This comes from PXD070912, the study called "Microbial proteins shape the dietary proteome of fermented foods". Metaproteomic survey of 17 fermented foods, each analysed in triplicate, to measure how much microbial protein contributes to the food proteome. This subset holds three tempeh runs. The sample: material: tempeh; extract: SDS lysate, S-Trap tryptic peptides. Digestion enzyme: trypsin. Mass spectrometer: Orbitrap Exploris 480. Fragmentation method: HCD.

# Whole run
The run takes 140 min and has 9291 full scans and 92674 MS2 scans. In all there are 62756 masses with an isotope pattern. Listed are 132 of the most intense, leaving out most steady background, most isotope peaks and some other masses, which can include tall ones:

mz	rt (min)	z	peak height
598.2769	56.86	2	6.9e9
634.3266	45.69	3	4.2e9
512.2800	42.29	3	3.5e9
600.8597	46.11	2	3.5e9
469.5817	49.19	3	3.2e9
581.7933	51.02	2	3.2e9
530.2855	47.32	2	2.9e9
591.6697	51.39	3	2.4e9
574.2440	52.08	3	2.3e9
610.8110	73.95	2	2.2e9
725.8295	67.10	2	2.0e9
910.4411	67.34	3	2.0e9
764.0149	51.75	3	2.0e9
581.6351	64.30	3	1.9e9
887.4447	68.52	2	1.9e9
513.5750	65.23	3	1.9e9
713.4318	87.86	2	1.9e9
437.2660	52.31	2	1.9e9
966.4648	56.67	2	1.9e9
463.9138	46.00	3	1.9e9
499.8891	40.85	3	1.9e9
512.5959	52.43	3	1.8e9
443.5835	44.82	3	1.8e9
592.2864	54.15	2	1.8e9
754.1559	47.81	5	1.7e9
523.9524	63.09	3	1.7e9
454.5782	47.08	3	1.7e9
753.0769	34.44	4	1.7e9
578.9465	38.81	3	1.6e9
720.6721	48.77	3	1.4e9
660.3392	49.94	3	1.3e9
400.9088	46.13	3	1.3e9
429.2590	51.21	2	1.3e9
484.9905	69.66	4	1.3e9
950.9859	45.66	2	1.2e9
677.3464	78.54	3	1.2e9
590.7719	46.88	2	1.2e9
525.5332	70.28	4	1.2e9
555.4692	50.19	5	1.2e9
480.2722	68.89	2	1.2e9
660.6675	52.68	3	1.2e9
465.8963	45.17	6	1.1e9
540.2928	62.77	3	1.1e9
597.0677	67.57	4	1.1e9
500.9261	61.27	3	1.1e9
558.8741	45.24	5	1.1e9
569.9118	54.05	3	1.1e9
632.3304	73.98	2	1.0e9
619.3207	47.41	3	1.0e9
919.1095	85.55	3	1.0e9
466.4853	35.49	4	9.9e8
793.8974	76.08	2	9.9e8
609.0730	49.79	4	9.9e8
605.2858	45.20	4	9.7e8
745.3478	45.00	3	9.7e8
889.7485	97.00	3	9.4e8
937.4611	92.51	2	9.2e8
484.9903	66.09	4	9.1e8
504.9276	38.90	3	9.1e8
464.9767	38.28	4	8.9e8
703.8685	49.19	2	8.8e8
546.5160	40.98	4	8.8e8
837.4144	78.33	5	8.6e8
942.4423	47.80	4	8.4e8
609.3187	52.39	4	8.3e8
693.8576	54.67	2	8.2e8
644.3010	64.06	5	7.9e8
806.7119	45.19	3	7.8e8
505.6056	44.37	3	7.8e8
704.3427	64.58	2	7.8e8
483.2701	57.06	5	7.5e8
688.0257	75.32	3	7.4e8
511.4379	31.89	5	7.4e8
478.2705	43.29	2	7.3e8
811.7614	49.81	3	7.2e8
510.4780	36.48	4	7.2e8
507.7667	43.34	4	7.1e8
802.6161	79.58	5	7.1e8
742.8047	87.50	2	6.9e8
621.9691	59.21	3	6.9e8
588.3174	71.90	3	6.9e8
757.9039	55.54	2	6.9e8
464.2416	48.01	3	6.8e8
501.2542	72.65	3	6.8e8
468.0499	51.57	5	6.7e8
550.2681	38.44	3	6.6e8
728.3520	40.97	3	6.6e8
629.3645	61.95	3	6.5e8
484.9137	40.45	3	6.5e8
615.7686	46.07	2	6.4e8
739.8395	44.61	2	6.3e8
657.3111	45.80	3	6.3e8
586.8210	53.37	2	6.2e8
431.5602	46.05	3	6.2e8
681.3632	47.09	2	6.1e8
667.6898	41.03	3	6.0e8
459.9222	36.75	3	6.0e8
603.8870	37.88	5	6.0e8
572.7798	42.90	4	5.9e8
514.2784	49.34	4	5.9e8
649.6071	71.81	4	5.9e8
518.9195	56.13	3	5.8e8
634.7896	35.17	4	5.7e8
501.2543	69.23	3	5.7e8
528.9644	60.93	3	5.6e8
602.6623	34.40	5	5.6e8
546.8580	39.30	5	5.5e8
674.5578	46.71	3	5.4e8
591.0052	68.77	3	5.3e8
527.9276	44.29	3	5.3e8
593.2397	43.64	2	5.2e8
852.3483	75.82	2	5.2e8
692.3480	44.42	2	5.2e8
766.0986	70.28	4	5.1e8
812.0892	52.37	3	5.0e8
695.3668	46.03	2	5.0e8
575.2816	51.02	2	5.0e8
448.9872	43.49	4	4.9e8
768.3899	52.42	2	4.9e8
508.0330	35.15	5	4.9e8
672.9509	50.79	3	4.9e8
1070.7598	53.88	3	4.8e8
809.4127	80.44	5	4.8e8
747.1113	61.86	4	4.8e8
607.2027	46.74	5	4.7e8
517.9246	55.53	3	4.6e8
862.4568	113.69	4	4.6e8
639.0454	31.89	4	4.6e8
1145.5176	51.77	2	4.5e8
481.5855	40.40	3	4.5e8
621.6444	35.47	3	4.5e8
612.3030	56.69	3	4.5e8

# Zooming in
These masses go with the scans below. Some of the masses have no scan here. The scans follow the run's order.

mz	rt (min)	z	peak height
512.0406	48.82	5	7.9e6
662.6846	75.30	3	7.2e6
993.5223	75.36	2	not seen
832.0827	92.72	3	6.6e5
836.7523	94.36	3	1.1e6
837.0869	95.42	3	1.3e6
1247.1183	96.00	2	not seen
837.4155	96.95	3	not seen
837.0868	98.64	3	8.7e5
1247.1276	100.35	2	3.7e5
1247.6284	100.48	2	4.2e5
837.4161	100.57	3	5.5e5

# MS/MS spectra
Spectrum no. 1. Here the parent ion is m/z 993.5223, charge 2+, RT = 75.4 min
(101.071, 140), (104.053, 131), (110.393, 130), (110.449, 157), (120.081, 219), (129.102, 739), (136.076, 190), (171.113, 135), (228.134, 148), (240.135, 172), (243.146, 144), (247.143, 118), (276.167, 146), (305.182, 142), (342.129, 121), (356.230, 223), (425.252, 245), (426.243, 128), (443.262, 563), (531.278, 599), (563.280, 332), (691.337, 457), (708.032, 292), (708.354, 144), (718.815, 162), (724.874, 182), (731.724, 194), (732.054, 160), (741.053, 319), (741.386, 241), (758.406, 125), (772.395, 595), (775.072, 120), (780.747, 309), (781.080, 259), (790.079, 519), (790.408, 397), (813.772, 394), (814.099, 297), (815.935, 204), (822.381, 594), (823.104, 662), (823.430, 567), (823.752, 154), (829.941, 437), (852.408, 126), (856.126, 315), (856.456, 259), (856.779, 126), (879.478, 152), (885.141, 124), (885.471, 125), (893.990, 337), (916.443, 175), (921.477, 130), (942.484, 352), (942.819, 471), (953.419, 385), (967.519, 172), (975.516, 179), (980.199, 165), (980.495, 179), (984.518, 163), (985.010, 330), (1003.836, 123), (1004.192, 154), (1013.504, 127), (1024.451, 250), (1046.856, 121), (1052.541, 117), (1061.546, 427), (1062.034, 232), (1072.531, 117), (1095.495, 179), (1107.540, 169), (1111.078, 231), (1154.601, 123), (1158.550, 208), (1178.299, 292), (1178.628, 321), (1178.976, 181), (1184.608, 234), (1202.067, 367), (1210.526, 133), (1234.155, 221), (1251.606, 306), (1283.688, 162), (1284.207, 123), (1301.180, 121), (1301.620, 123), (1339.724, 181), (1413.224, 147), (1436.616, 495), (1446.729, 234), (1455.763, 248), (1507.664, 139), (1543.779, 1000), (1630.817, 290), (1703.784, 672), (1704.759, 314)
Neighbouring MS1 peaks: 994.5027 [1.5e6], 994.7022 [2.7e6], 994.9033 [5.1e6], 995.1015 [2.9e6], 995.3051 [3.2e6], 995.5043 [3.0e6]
Peak labels: y3 305.18 | y5 531.28 | y7 758.41 | y8 921.48 | y9 1107.54 | y12 1446.73 | y13 1543.78 | y13++ 772.40 | y14 1630.82 | b2 243.15 | b3 356.23 | b4 443.26 | b12 1455.76 | y1-H2O 129.10 | y7-NH3 741.39 | b4-H2O 425.25 | precursor-H2O++ 984.52 | precursor-NH3++ 985.01 | Imm-Y 136.08
Peptide call: KNISPPLEWYNLPEGTK
Est. probability: 99%

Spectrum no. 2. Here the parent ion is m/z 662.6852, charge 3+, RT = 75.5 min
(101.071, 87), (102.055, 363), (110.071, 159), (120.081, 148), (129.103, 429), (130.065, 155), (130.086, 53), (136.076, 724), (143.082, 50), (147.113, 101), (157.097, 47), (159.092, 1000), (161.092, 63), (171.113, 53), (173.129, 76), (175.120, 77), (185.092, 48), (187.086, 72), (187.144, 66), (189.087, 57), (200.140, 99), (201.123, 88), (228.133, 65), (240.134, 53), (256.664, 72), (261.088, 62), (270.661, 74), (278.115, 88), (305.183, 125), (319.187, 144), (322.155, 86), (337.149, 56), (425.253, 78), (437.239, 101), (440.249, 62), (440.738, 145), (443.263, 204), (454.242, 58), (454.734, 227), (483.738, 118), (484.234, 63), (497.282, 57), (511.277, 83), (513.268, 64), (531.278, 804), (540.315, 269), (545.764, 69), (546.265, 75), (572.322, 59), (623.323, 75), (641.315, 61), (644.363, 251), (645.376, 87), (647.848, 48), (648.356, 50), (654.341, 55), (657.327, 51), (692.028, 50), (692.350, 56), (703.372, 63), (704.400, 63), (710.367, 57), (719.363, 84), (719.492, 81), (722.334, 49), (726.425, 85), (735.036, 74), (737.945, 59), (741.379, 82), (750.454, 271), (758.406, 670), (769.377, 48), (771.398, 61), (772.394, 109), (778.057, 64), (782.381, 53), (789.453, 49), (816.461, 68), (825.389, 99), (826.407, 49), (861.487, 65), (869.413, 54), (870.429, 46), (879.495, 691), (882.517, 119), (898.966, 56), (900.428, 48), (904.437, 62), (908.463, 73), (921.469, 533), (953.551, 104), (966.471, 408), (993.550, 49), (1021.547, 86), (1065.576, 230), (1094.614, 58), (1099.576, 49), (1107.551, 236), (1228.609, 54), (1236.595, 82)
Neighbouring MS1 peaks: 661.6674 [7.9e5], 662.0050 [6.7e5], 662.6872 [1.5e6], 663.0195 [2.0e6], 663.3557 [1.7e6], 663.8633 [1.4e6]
The same neutral mass as scan 1, at another charge and at about the same time. Recurring here: scan 1's b4, y3, y5, y7, y8, y9 and y13++.
Peak labels: y1 147.11 | y3 305.18 | y5 531.28 | y6 644.36 | y7 758.41 | y8 921.47 | y9 1107.55 | y10 1236.60 | y13++ 772.39 | b4 443.26 | b5 540.32 | b5++ 270.66 | b6++ 319.19 | b7 750.45 | b8 879.50 | b8++ 440.25 | b9 1065.58 | y1-H2O 129.10 | y1-NH3 130.09 | y5-H2O 513.27 | y7-NH3 741.38 | y8-NH3 904.44 | y9-NH3++ 545.76 | b4-H2O 425.25 | b8-H2O 861.49 | internal SP-CO 157.10 | internal IS-CO 173.13 | internal SP 185.09 | internal NI-CO 200.14 | internal IS 201.12 | internal NI 228.13 | internal YN 278.12 | internal PPLE 437.24 | internal PPLEW 623.32 | Imm-E 102.06 | Imm-Y 136.08 | Imm-W 159.09 | y9-NH3++ isotope 546.27
Peptide call: KNISPPLEWYNLPEGTK
Est. probability: 99%

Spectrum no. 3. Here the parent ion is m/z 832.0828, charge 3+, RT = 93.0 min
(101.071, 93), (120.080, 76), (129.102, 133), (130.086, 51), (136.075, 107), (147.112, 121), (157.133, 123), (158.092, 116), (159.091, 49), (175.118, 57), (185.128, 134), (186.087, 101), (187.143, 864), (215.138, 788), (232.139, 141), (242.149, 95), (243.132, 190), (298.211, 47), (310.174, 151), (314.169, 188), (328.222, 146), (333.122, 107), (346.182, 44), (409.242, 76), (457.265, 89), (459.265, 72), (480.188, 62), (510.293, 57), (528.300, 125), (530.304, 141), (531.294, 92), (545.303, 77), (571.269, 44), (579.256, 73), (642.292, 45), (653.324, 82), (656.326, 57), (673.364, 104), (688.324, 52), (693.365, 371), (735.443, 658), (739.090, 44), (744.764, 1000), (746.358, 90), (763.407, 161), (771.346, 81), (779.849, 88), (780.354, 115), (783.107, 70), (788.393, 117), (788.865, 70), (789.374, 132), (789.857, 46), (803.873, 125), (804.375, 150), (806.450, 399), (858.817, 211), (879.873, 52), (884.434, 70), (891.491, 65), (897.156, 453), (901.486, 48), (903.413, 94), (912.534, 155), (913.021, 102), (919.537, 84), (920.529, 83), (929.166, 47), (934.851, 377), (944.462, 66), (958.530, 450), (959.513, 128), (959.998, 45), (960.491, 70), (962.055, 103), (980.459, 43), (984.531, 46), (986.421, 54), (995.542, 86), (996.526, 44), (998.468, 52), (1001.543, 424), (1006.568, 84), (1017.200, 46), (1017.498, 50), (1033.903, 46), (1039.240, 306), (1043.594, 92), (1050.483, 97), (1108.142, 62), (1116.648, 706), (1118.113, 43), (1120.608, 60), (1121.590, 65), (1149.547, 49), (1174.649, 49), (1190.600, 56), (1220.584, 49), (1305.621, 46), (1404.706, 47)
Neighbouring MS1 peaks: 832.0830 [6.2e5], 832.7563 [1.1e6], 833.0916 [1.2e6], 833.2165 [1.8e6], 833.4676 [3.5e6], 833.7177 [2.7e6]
Peak labels: y1 175.12 | y2 232.14 | y3 346.18 | y4 459.27 | y5 530.30 | y6 693.37 | y7 806.45 | y8 919.54 | y9 1006.57 | y10 1120.61 | b2 186.09 | b7-NH3 780.35 | a2 158.09 | Imm-F 120.08 | Imm-Y 136.08
Peptide call: NAMFVPHYN[Deamidated]LNANSIIYALNGR picked at isotope +1
Est. probability: 30%
Other contenders: NAMFVPHYN[Deamidated]LN[Deamidated]ANSIIYALNGR, 20%; NAMFVPHYNLNAN[Deamidated]SIIYALNGR picked at isotope +1, 15%; NAMFVPHYNLN[Deamidated]AN[Deamidated]SIIYALNGR, 10%

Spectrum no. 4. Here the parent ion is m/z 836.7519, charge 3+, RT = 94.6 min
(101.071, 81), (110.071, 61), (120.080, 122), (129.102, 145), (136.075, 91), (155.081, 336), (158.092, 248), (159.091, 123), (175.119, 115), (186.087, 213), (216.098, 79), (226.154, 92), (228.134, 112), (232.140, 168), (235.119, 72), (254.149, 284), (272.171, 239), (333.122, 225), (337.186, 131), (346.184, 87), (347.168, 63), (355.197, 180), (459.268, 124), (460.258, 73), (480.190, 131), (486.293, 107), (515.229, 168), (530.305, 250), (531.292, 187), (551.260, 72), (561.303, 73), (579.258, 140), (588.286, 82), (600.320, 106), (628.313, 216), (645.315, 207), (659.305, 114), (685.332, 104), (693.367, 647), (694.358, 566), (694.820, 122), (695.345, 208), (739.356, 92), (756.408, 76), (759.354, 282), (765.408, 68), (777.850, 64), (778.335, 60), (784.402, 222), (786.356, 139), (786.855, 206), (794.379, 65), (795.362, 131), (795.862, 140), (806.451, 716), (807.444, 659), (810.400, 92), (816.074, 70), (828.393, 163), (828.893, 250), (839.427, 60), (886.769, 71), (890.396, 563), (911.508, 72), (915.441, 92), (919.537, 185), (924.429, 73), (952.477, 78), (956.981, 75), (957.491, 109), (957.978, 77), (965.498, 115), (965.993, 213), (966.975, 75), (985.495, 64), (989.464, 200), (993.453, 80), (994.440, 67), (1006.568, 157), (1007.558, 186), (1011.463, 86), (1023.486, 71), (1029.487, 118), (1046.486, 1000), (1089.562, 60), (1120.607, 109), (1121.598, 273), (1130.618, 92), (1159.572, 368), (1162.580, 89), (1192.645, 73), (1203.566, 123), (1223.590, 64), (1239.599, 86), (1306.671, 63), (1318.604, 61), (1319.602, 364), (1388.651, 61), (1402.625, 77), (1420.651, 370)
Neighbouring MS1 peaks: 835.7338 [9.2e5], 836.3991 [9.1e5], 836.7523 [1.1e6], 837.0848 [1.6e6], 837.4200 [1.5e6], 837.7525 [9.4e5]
Peak labels: y1 175.12 | y2 232.14 | y3 346.18 | y4 459.27 | y5 530.31 | y6 693.37 | y7 806.45 | y8 919.54 | y9 1006.57 | y10 1120.61 | y17++ 965.50 | b2 186.09 | b3 333.12 | b4 480.19 | b5 579.26 | b10 1203.57 | b11++ 659.31 | b12 1388.65 | b12++ 694.82 | b14++ 795.36 | y17-NH3++ 956.98 | b14-H2O++ 786.36 | b14-NH3++ 786.86 | a2 158.09 | a5 551.26 | internal PHYNLN 739.36 | Imm-H 110.07 | Imm-F 120.08 | Imm-Y 136.08 | b14++ isotope 795.86 | y17-NH3++ isotope 957.49 | y17++ isotope 965.99
Peptide call: NAM[Oxidation]FVPHYNLNANSIIYALNGR
Est. probability: 99%

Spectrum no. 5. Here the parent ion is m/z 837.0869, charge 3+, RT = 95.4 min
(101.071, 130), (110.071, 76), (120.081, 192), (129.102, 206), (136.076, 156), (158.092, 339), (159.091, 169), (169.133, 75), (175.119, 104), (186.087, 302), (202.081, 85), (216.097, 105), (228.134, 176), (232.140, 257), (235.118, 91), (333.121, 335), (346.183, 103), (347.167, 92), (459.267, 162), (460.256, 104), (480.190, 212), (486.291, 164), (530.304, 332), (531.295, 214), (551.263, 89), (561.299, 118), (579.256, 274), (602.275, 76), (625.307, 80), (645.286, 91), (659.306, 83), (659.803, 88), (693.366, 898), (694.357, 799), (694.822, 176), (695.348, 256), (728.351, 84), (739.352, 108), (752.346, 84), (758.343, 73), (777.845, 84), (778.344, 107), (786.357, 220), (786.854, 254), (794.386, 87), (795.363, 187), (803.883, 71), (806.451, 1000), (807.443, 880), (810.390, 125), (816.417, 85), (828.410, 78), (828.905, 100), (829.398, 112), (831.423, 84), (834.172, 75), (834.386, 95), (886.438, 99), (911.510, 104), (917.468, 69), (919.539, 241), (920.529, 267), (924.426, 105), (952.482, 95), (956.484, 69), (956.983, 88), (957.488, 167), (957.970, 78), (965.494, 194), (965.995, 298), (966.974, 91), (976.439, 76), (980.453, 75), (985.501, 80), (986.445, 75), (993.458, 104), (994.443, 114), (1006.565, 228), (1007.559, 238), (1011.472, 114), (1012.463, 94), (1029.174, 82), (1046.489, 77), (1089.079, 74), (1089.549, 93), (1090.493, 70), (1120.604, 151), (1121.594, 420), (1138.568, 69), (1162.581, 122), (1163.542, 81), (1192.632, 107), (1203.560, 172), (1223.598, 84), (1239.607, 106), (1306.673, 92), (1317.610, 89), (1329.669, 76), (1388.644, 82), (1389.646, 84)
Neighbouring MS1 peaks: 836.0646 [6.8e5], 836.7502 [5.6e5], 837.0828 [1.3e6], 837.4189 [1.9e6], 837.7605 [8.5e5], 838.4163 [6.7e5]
Against scan 4, this peptide measures about 1.01 Da heavier. Recurring here: that scan's y2, y3, y4, y5, y6, y7, y8 and y9. Moved by the same mass, divided by the ion's charge: scan 4's y10 to 1121.59, y17++ to 966.00.
Peak labels: y1 175.12 | y2 232.14 | y3 346.18 | y4 459.27 | y5 530.30 | y6 693.37 | y7 806.45 | y8 919.54 | y9 1006.57 | y10 1121.59 | y10++ 561.30 | y11 1192.63 | y12 1306.67 | y16++ 917.47 | y17++ 966.00 | y20++ 1162.58 | b2 186.09 | b3 333.12 | b4 480.19 | b5 579.26 | b8 976.44 | b9 1090.49 | b10 1203.56 | b10++ 602.28 | b11 1317.61 | b11++ 659.31 | b12 1388.64 | b12++ 694.82 | b13++ 752.35 | y17-H2O++ 956.98 | y17-NH3++ 957.49 | b7-H2O 795.36 | b14-H2O++ 786.85 | a2 158.09 | a5 551.26 | internal NL 228.13 | internal PH 235.12 | internal PHYNL 625.31 | internal PHYNLN 739.35 | Imm-H 110.07 | Imm-F 120.08 | Imm-Y 136.08 | b11++ isotope 659.80 | b12 isotope 1389.65
Peptide call: NAM[Oxidation]FVPHYNLNAN[Deamidated]SIIYALNGR
Est. probability: 65%
Other contenders: NAM[Oxidation]FVPHYNLNANSIIYALN[Deamidated]GR, 15%

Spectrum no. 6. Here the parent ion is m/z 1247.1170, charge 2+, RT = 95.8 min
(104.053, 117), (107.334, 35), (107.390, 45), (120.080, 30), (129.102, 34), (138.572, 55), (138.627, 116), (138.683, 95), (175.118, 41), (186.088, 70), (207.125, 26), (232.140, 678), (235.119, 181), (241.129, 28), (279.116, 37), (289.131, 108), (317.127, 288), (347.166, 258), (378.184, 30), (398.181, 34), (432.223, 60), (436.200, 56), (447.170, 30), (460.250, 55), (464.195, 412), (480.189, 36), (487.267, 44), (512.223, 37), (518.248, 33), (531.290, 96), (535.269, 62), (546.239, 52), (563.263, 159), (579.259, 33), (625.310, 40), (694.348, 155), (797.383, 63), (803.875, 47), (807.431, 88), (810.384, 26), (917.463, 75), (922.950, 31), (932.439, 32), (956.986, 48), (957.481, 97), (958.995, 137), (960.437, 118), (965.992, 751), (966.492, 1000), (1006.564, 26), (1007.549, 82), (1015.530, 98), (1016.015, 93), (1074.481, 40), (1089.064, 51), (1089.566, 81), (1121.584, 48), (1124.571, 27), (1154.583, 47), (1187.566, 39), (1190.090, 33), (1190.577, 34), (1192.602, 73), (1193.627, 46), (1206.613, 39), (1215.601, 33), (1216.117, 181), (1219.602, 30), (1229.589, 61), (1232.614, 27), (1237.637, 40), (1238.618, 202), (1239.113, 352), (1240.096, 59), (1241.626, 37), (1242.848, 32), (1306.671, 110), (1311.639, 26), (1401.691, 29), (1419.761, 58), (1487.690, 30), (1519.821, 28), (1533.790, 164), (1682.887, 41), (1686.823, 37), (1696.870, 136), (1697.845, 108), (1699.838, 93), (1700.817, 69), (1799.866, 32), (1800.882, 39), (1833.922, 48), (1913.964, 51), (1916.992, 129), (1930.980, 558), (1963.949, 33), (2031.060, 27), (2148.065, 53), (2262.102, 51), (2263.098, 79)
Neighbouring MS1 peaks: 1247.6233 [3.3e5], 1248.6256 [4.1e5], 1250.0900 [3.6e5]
Against scan 4, this peptide measures about 15.01 Da lighter. The peaks in common include scan 4's b2, y1 and y2.
Peak labels: y1 175.12 | y2 232.14 | y3 347.17 | y4 460.25 | y5 531.29 | y6 694.35 | y7 807.43 | y9 1007.55 | y10 1121.58 | y12 1306.67 | y13 1419.76 | y14 1533.79 | y15 1696.87 | y16 1833.92 | y16++ 917.46 | y17 1930.98 | y17++ 965.99 | y18++ 1015.53 | y19++ 1089.06 | y20++ 1154.58 | y21++ 1190.09 | b2 186.09 | b3 317.13 | b4 464.20 | b5 563.26 | b7 797.38 | b8 960.44 | b9 1074.48 | b10 1187.57 | b15 1686.82 | b16 1799.87 | b20 2262.10 | y17-NH3 1913.96 | y17-H2O++ 956.99 | y17-NH3++ 957.48 | b4-NH3 447.17 | b5-NH3 546.24 | a3 289.13 | a4 436.20 | a5 535.27 | a8 932.44 | precursor-NH3++ 1238.62 | internal PH-CO 207.13 | internal PH 235.12 | internal MF 279.12 | internal MFV 378.18 | internal PHY 398.18 | internal PHYN 512.22 | internal PHYNL 625.31 | Imm-M 104.05 | Imm-F 120.08 | y17++ isotope 966.49 | y19++ isotope 1089.57 | precursor-NH3++ isotope 1239.11 | b16 isotope 1800.88 | b20 isotope 2263.10
Peptide call: NAMFVPHYNLNANSIIYALN[Deamidated]GR
Est. probability: 99%

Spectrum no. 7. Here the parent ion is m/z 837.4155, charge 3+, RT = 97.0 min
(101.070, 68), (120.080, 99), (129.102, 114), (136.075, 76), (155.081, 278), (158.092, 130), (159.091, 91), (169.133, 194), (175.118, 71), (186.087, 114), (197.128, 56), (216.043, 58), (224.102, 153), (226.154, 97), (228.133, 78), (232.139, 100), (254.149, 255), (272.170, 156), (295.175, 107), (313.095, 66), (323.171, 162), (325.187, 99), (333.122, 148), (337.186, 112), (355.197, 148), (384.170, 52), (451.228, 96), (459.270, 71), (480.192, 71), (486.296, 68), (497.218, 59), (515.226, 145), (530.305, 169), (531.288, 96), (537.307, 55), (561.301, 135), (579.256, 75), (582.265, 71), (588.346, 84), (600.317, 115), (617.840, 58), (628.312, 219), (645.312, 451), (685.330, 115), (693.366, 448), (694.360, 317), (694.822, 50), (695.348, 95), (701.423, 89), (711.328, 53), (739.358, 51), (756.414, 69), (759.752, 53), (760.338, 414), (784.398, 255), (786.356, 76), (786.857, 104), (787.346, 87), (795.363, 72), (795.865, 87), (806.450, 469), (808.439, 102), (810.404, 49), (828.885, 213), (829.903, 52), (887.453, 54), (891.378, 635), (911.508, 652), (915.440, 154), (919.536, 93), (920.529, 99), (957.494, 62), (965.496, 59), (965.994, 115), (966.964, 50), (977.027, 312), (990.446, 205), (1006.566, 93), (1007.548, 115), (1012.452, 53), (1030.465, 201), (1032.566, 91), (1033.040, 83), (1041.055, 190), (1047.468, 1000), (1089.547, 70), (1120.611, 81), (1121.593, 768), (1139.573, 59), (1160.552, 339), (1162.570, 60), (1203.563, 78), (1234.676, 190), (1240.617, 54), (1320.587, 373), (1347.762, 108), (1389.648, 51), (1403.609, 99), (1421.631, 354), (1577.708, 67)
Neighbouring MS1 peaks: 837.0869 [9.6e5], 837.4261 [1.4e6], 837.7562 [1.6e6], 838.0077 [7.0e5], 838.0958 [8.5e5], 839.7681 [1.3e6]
Peak labels: y1 175.12 | y2 232.14 | y4 459.27 | y5 530.31 | y6 693.37 | y7 806.45 | y8 919.54 | y9 1006.57 | y10 1121.59 | y10++ 561.30 | y17++ 965.99 | y20++ 1162.57 | b2 186.09 | b3 333.12 | b4 480.19 | b5 579.26 | b10 1203.56 | b12++ 694.82 | b7-H2O 795.36 | b14-H2O++ 786.86 | b14-NH3++ 787.35 | a2 158.09 | Imm-F 120.08 | Imm-Y 136.08
Peptide call: NAM[Oxidation]FVPHYNLNAN[Deamidated]SIIYALNGR picked at isotope +1
Est. probability: 90%

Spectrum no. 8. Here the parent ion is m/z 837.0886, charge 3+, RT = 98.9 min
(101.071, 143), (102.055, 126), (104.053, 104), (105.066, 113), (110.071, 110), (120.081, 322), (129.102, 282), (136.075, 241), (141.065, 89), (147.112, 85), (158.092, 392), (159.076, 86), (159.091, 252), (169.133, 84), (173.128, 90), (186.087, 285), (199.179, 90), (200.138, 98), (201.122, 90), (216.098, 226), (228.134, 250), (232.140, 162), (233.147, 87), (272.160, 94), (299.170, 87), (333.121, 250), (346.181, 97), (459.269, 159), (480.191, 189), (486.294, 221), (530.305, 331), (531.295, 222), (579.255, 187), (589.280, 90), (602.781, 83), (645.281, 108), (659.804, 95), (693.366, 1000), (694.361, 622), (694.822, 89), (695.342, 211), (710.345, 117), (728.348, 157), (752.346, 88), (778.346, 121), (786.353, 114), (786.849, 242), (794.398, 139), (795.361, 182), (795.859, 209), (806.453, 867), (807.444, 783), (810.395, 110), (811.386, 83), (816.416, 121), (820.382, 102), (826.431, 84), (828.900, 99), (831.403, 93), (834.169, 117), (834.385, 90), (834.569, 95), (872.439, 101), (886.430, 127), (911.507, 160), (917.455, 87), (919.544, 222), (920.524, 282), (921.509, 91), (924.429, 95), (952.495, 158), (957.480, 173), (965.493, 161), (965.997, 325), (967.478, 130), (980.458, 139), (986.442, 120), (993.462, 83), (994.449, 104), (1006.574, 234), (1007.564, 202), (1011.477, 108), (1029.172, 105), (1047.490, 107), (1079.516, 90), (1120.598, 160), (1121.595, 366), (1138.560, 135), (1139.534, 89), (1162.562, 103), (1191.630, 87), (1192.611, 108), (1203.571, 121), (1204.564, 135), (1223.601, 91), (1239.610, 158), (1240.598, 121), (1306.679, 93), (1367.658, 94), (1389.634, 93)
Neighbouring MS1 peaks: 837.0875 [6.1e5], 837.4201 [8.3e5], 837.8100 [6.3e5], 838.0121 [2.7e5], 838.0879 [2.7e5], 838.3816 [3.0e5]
Peak labels: y2 232.14 | y3 346.18 | y4 459.27 | y5 530.31 | y6 693.37 | y7 806.45 | y8 919.54 | y9 1006.57 | y10 1121.60 | y11 1192.61 | y12 1306.68 | y16++ 917.46 | y17++ 966.00 | y20++ 1162.56 | b2 186.09 | b3 333.12 | b4 480.19 | b5 579.26 | b10 1203.57 | b12++ 694.82 | b13++ 752.35 | b14++ 795.86 | b20++ 1139.53 | y17-NH3++ 957.48 | b7-H2O 795.36 | b14-H2O++ 786.85 | a2 158.09 | precursor-NH3+++ 831.40 | internal SI-CO 173.13 | internal NL-CO 200.14 | internal SI 201.12 | internal NL 228.13 | internal LNA 299.17 | Imm-M 104.05 | Imm-H 110.07 | Imm-F 120.08 | Imm-Y 136.08
Peptide call: NAM[Oxidation]FVPHYNLNAN[Deamidated]SIIYALNGR
Est. probability: 40%
Other contenders: NAM[Oxidation]FVPHYNLN[Deamidated]ANSIIYALNGR, 35%; NAM[Oxidation]FVPHYN[Deamidated]LNANSIIYALNGR, 15%; NAM[Oxidation]FVPHYNLNANSIIYALNGR picked at isotope +1, 5%

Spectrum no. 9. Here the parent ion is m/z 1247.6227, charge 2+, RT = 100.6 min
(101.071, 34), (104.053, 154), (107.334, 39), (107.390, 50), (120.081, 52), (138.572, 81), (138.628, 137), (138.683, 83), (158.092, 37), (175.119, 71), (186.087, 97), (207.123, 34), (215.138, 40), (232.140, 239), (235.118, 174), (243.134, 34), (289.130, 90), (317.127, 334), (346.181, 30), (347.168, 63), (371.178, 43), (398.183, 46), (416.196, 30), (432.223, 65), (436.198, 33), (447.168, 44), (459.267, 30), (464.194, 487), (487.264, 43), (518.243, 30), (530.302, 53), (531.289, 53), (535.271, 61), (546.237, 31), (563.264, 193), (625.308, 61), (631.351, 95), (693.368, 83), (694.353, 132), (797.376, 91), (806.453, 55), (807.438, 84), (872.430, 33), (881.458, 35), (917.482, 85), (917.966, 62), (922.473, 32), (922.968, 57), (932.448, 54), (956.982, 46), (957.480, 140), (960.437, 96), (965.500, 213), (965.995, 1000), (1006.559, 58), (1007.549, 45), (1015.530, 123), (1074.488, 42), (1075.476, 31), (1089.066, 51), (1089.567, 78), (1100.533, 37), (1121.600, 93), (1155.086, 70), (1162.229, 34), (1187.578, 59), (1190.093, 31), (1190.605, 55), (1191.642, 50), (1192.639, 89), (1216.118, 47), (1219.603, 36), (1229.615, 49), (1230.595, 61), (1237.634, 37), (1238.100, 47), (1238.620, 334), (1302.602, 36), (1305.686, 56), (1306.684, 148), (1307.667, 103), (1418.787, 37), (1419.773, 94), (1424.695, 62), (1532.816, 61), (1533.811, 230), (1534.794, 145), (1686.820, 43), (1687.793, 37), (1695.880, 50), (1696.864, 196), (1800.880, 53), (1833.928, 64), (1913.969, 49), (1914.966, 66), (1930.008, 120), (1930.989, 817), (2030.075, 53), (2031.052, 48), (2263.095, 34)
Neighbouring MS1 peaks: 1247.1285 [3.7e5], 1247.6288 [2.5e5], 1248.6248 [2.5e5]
Peak labels: y1 175.12 | y2 232.14 | y3 347.17 | y5 531.29 | y6 694.35 | y7 807.44 | y9 1007.55 | y10 1121.60 | y11 1192.64 | y12 1306.68 | y13 1419.77 | y14 1533.81 | y15 1696.86 | y16 1833.93 | y16++ 917.48 | y17 1930.99 | y17++ 966.00 | y18 2030.08 | y18++ 1015.53 | y19++ 1089.07 | y21++ 1190.09 | b2 186.09 | b3 317.13 | b4 464.19 | b5 563.26 | b7 797.38 | b8 960.44 | b9 1074.49 | b10 1187.58 | b15 1686.82 | y17-NH3 1913.97 | y17-H2O++ 956.98 | y17-NH3++ 957.48 | b4-NH3 447.17 | b5-NH3 546.24 | a2 158.09 | a3 289.13 | a5 535.27 | a8 932.45 | precursor-H2O++ 1238.10 | precursor-NH3++ 1238.62 | internal PH-CO 207.12 | internal PH 235.12 | internal PHY 398.18 | internal PHYNL 625.31 | Imm-M 104.05 | Imm-F 120.08 | y19++ isotope 1089.57 | y17-NH3 isotope 1914.97
Peptide call: NAMFVPHYNLNANSIIYALN[Deamidated]GR picked at isotope +1
Est. probability: 90%

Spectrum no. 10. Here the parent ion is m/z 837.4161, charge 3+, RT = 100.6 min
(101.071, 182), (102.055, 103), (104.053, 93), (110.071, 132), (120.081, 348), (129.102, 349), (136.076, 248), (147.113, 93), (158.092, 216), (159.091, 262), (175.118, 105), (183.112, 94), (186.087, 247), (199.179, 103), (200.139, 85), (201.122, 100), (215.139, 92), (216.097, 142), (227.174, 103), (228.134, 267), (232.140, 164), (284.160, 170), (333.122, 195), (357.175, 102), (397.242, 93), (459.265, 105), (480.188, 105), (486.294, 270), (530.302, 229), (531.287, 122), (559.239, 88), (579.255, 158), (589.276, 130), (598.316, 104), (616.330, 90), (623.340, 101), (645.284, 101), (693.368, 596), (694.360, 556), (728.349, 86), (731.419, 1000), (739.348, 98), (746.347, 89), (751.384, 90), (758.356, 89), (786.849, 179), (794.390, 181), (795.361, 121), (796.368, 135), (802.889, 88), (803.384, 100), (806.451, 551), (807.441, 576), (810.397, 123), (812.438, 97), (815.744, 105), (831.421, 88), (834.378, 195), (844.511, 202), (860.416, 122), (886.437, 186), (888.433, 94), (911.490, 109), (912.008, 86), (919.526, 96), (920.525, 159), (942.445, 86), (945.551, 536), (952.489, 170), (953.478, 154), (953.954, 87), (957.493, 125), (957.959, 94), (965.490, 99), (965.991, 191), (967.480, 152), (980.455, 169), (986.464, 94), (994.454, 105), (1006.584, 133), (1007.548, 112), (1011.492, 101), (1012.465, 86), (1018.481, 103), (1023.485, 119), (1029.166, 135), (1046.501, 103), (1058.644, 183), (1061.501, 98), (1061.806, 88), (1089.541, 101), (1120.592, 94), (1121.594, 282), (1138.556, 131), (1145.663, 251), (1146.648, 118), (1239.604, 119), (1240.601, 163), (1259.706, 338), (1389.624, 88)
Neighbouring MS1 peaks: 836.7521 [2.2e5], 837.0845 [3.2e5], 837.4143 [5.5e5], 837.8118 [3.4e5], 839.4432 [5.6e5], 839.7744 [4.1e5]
Peak labels: y1 175.12 | y2 232.14 | y4 459.27 | y5 530.30 | y6 693.37 | y7 806.45 | y8 919.53 | y10 1120.59 | y17++ 965.99 | b2 186.09 | b3 333.12 | b4 480.19 | b5 579.26 | b12 1389.62 | b7-H2O 795.36 | b14-H2O++ 786.85 | a2 158.09 | precursor-CH4SO+++ 815.74 | Imm-M 104.05 | Imm-H 110.07 | Imm-F 120.08 | Imm-Y 136.08 | b7-H2O isotope 796.37 | y8 isotope 920.53 | y10 isotope 1121.59
Peptide call: NAM[Oxidation]FVPHYN[Deamidated]LNANSIIYALNGR picked at isotope +1
Est. probability: 35%
Other contenders: NAM[Oxidation]FVPHYNLNAN[Deamidated]SIIYALNGR picked at isotope +1, 30%; NAM[Oxidation]FVPHYN[Deamidated]LNANSIIYALN[Deamidated]GR, 10%; NAM[Oxidation]FVPHYNLN[Deamidated]ANSIIYALN[Deamidated]GR, 10%

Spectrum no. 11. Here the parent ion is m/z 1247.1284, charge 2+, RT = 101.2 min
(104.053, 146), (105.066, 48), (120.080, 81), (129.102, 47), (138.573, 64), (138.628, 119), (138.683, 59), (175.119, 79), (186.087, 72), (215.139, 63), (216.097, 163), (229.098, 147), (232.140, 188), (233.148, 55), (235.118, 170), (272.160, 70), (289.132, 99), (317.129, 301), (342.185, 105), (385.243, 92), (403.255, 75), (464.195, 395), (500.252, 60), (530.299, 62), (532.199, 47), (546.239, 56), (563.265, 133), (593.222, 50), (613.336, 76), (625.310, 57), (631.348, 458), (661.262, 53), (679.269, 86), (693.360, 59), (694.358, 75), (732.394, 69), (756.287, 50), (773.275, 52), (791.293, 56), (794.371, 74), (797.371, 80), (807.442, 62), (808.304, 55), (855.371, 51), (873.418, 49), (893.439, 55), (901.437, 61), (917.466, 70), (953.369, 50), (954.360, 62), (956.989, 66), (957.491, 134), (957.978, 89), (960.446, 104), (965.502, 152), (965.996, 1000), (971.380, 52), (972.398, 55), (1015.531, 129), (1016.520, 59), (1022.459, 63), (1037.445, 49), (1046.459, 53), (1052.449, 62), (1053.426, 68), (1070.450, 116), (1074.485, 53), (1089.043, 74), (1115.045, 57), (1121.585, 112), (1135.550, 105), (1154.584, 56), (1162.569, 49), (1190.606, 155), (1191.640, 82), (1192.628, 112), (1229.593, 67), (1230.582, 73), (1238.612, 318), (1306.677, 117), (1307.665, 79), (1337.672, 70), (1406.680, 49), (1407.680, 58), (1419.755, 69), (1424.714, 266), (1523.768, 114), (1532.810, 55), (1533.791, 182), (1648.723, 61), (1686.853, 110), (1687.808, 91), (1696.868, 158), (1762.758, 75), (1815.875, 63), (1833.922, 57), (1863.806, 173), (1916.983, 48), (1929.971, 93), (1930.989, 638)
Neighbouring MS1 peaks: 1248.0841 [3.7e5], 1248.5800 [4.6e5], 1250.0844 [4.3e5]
Same precursor as scan 6, but 5 min later. Recurring here: scan 6's y15, y16, y16++, y17, y17++, y18++, y19++ and y20++.
Peak labels: y1 175.12 | y2 232.14 | y6 694.36 | y7 807.44 | y10 1121.59 | y11 1192.63 | y12 1306.68 | y13 1419.76 | y14 1533.79 | y15 1696.87 | y16 1833.92 | y16++ 917.47 | y17 1930.99 | y17++ 966.00 | y18++ 1015.53 | y19++ 1089.04 | y20++ 1154.58 | b2 186.09 | b3 317.13 | b4 464.20 | b5 563.27 | b7 797.37 | b8 960.45 | b9 1074.49 | y17-H2O++ 956.99 | y17-NH3++ 957.49 | b5-NH3 546.24 | a3 289.13 | precursor-NH3++ 1238.61 | internal PH 235.12 | internal PHYNL 625.31 | Imm-M 104.05 | Imm-F 120.08
Peptide call: NAMFVPHYNLNANSIIYALN[Deamidated]GR
Est. probability: 75%
Other contenders: NAMFVPHYNLNAN[Deamidated]SIIYALNGR, 15%

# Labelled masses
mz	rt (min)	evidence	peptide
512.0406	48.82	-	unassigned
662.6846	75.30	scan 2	KNISPPLEWYNLPEGTK
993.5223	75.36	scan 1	KNISPPLEWYNLPEGTK
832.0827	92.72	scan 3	NAMFVPHYN[Deamidated]LNANSIIYALNGR picked at isotope +1 (only a guess)
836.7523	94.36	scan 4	NAM[Oxidation]FVPHYNLNANSIIYALNGR
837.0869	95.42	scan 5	NAM[Oxidation]FVPHYNLNAN[Deamidated]SIIYALNGR (uncertain)
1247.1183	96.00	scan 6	NAMFVPHYNLNANSIIYALN[Deamidated]GR
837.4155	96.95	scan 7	NAM[Oxidation]FVPHYNLNAN[Deamidated]SIIYALNGR picked at isotope +1
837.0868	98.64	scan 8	NAM[Oxidation]FVPHYNLNAN[Deamidated]SIIYALNGR (modification uncertain)
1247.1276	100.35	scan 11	NAMFVPHYNLNANSIIYALN[Deamidated]GR (site uncertain)
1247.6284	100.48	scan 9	NAMFVPHYNLNANSIIYALN[Deamidated]GR picked at isotope +1
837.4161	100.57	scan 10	NAM[Oxidation]FVPHYN[Deamidated]LNANSIIYALNGR picked at isotope +1 (modification uncertain)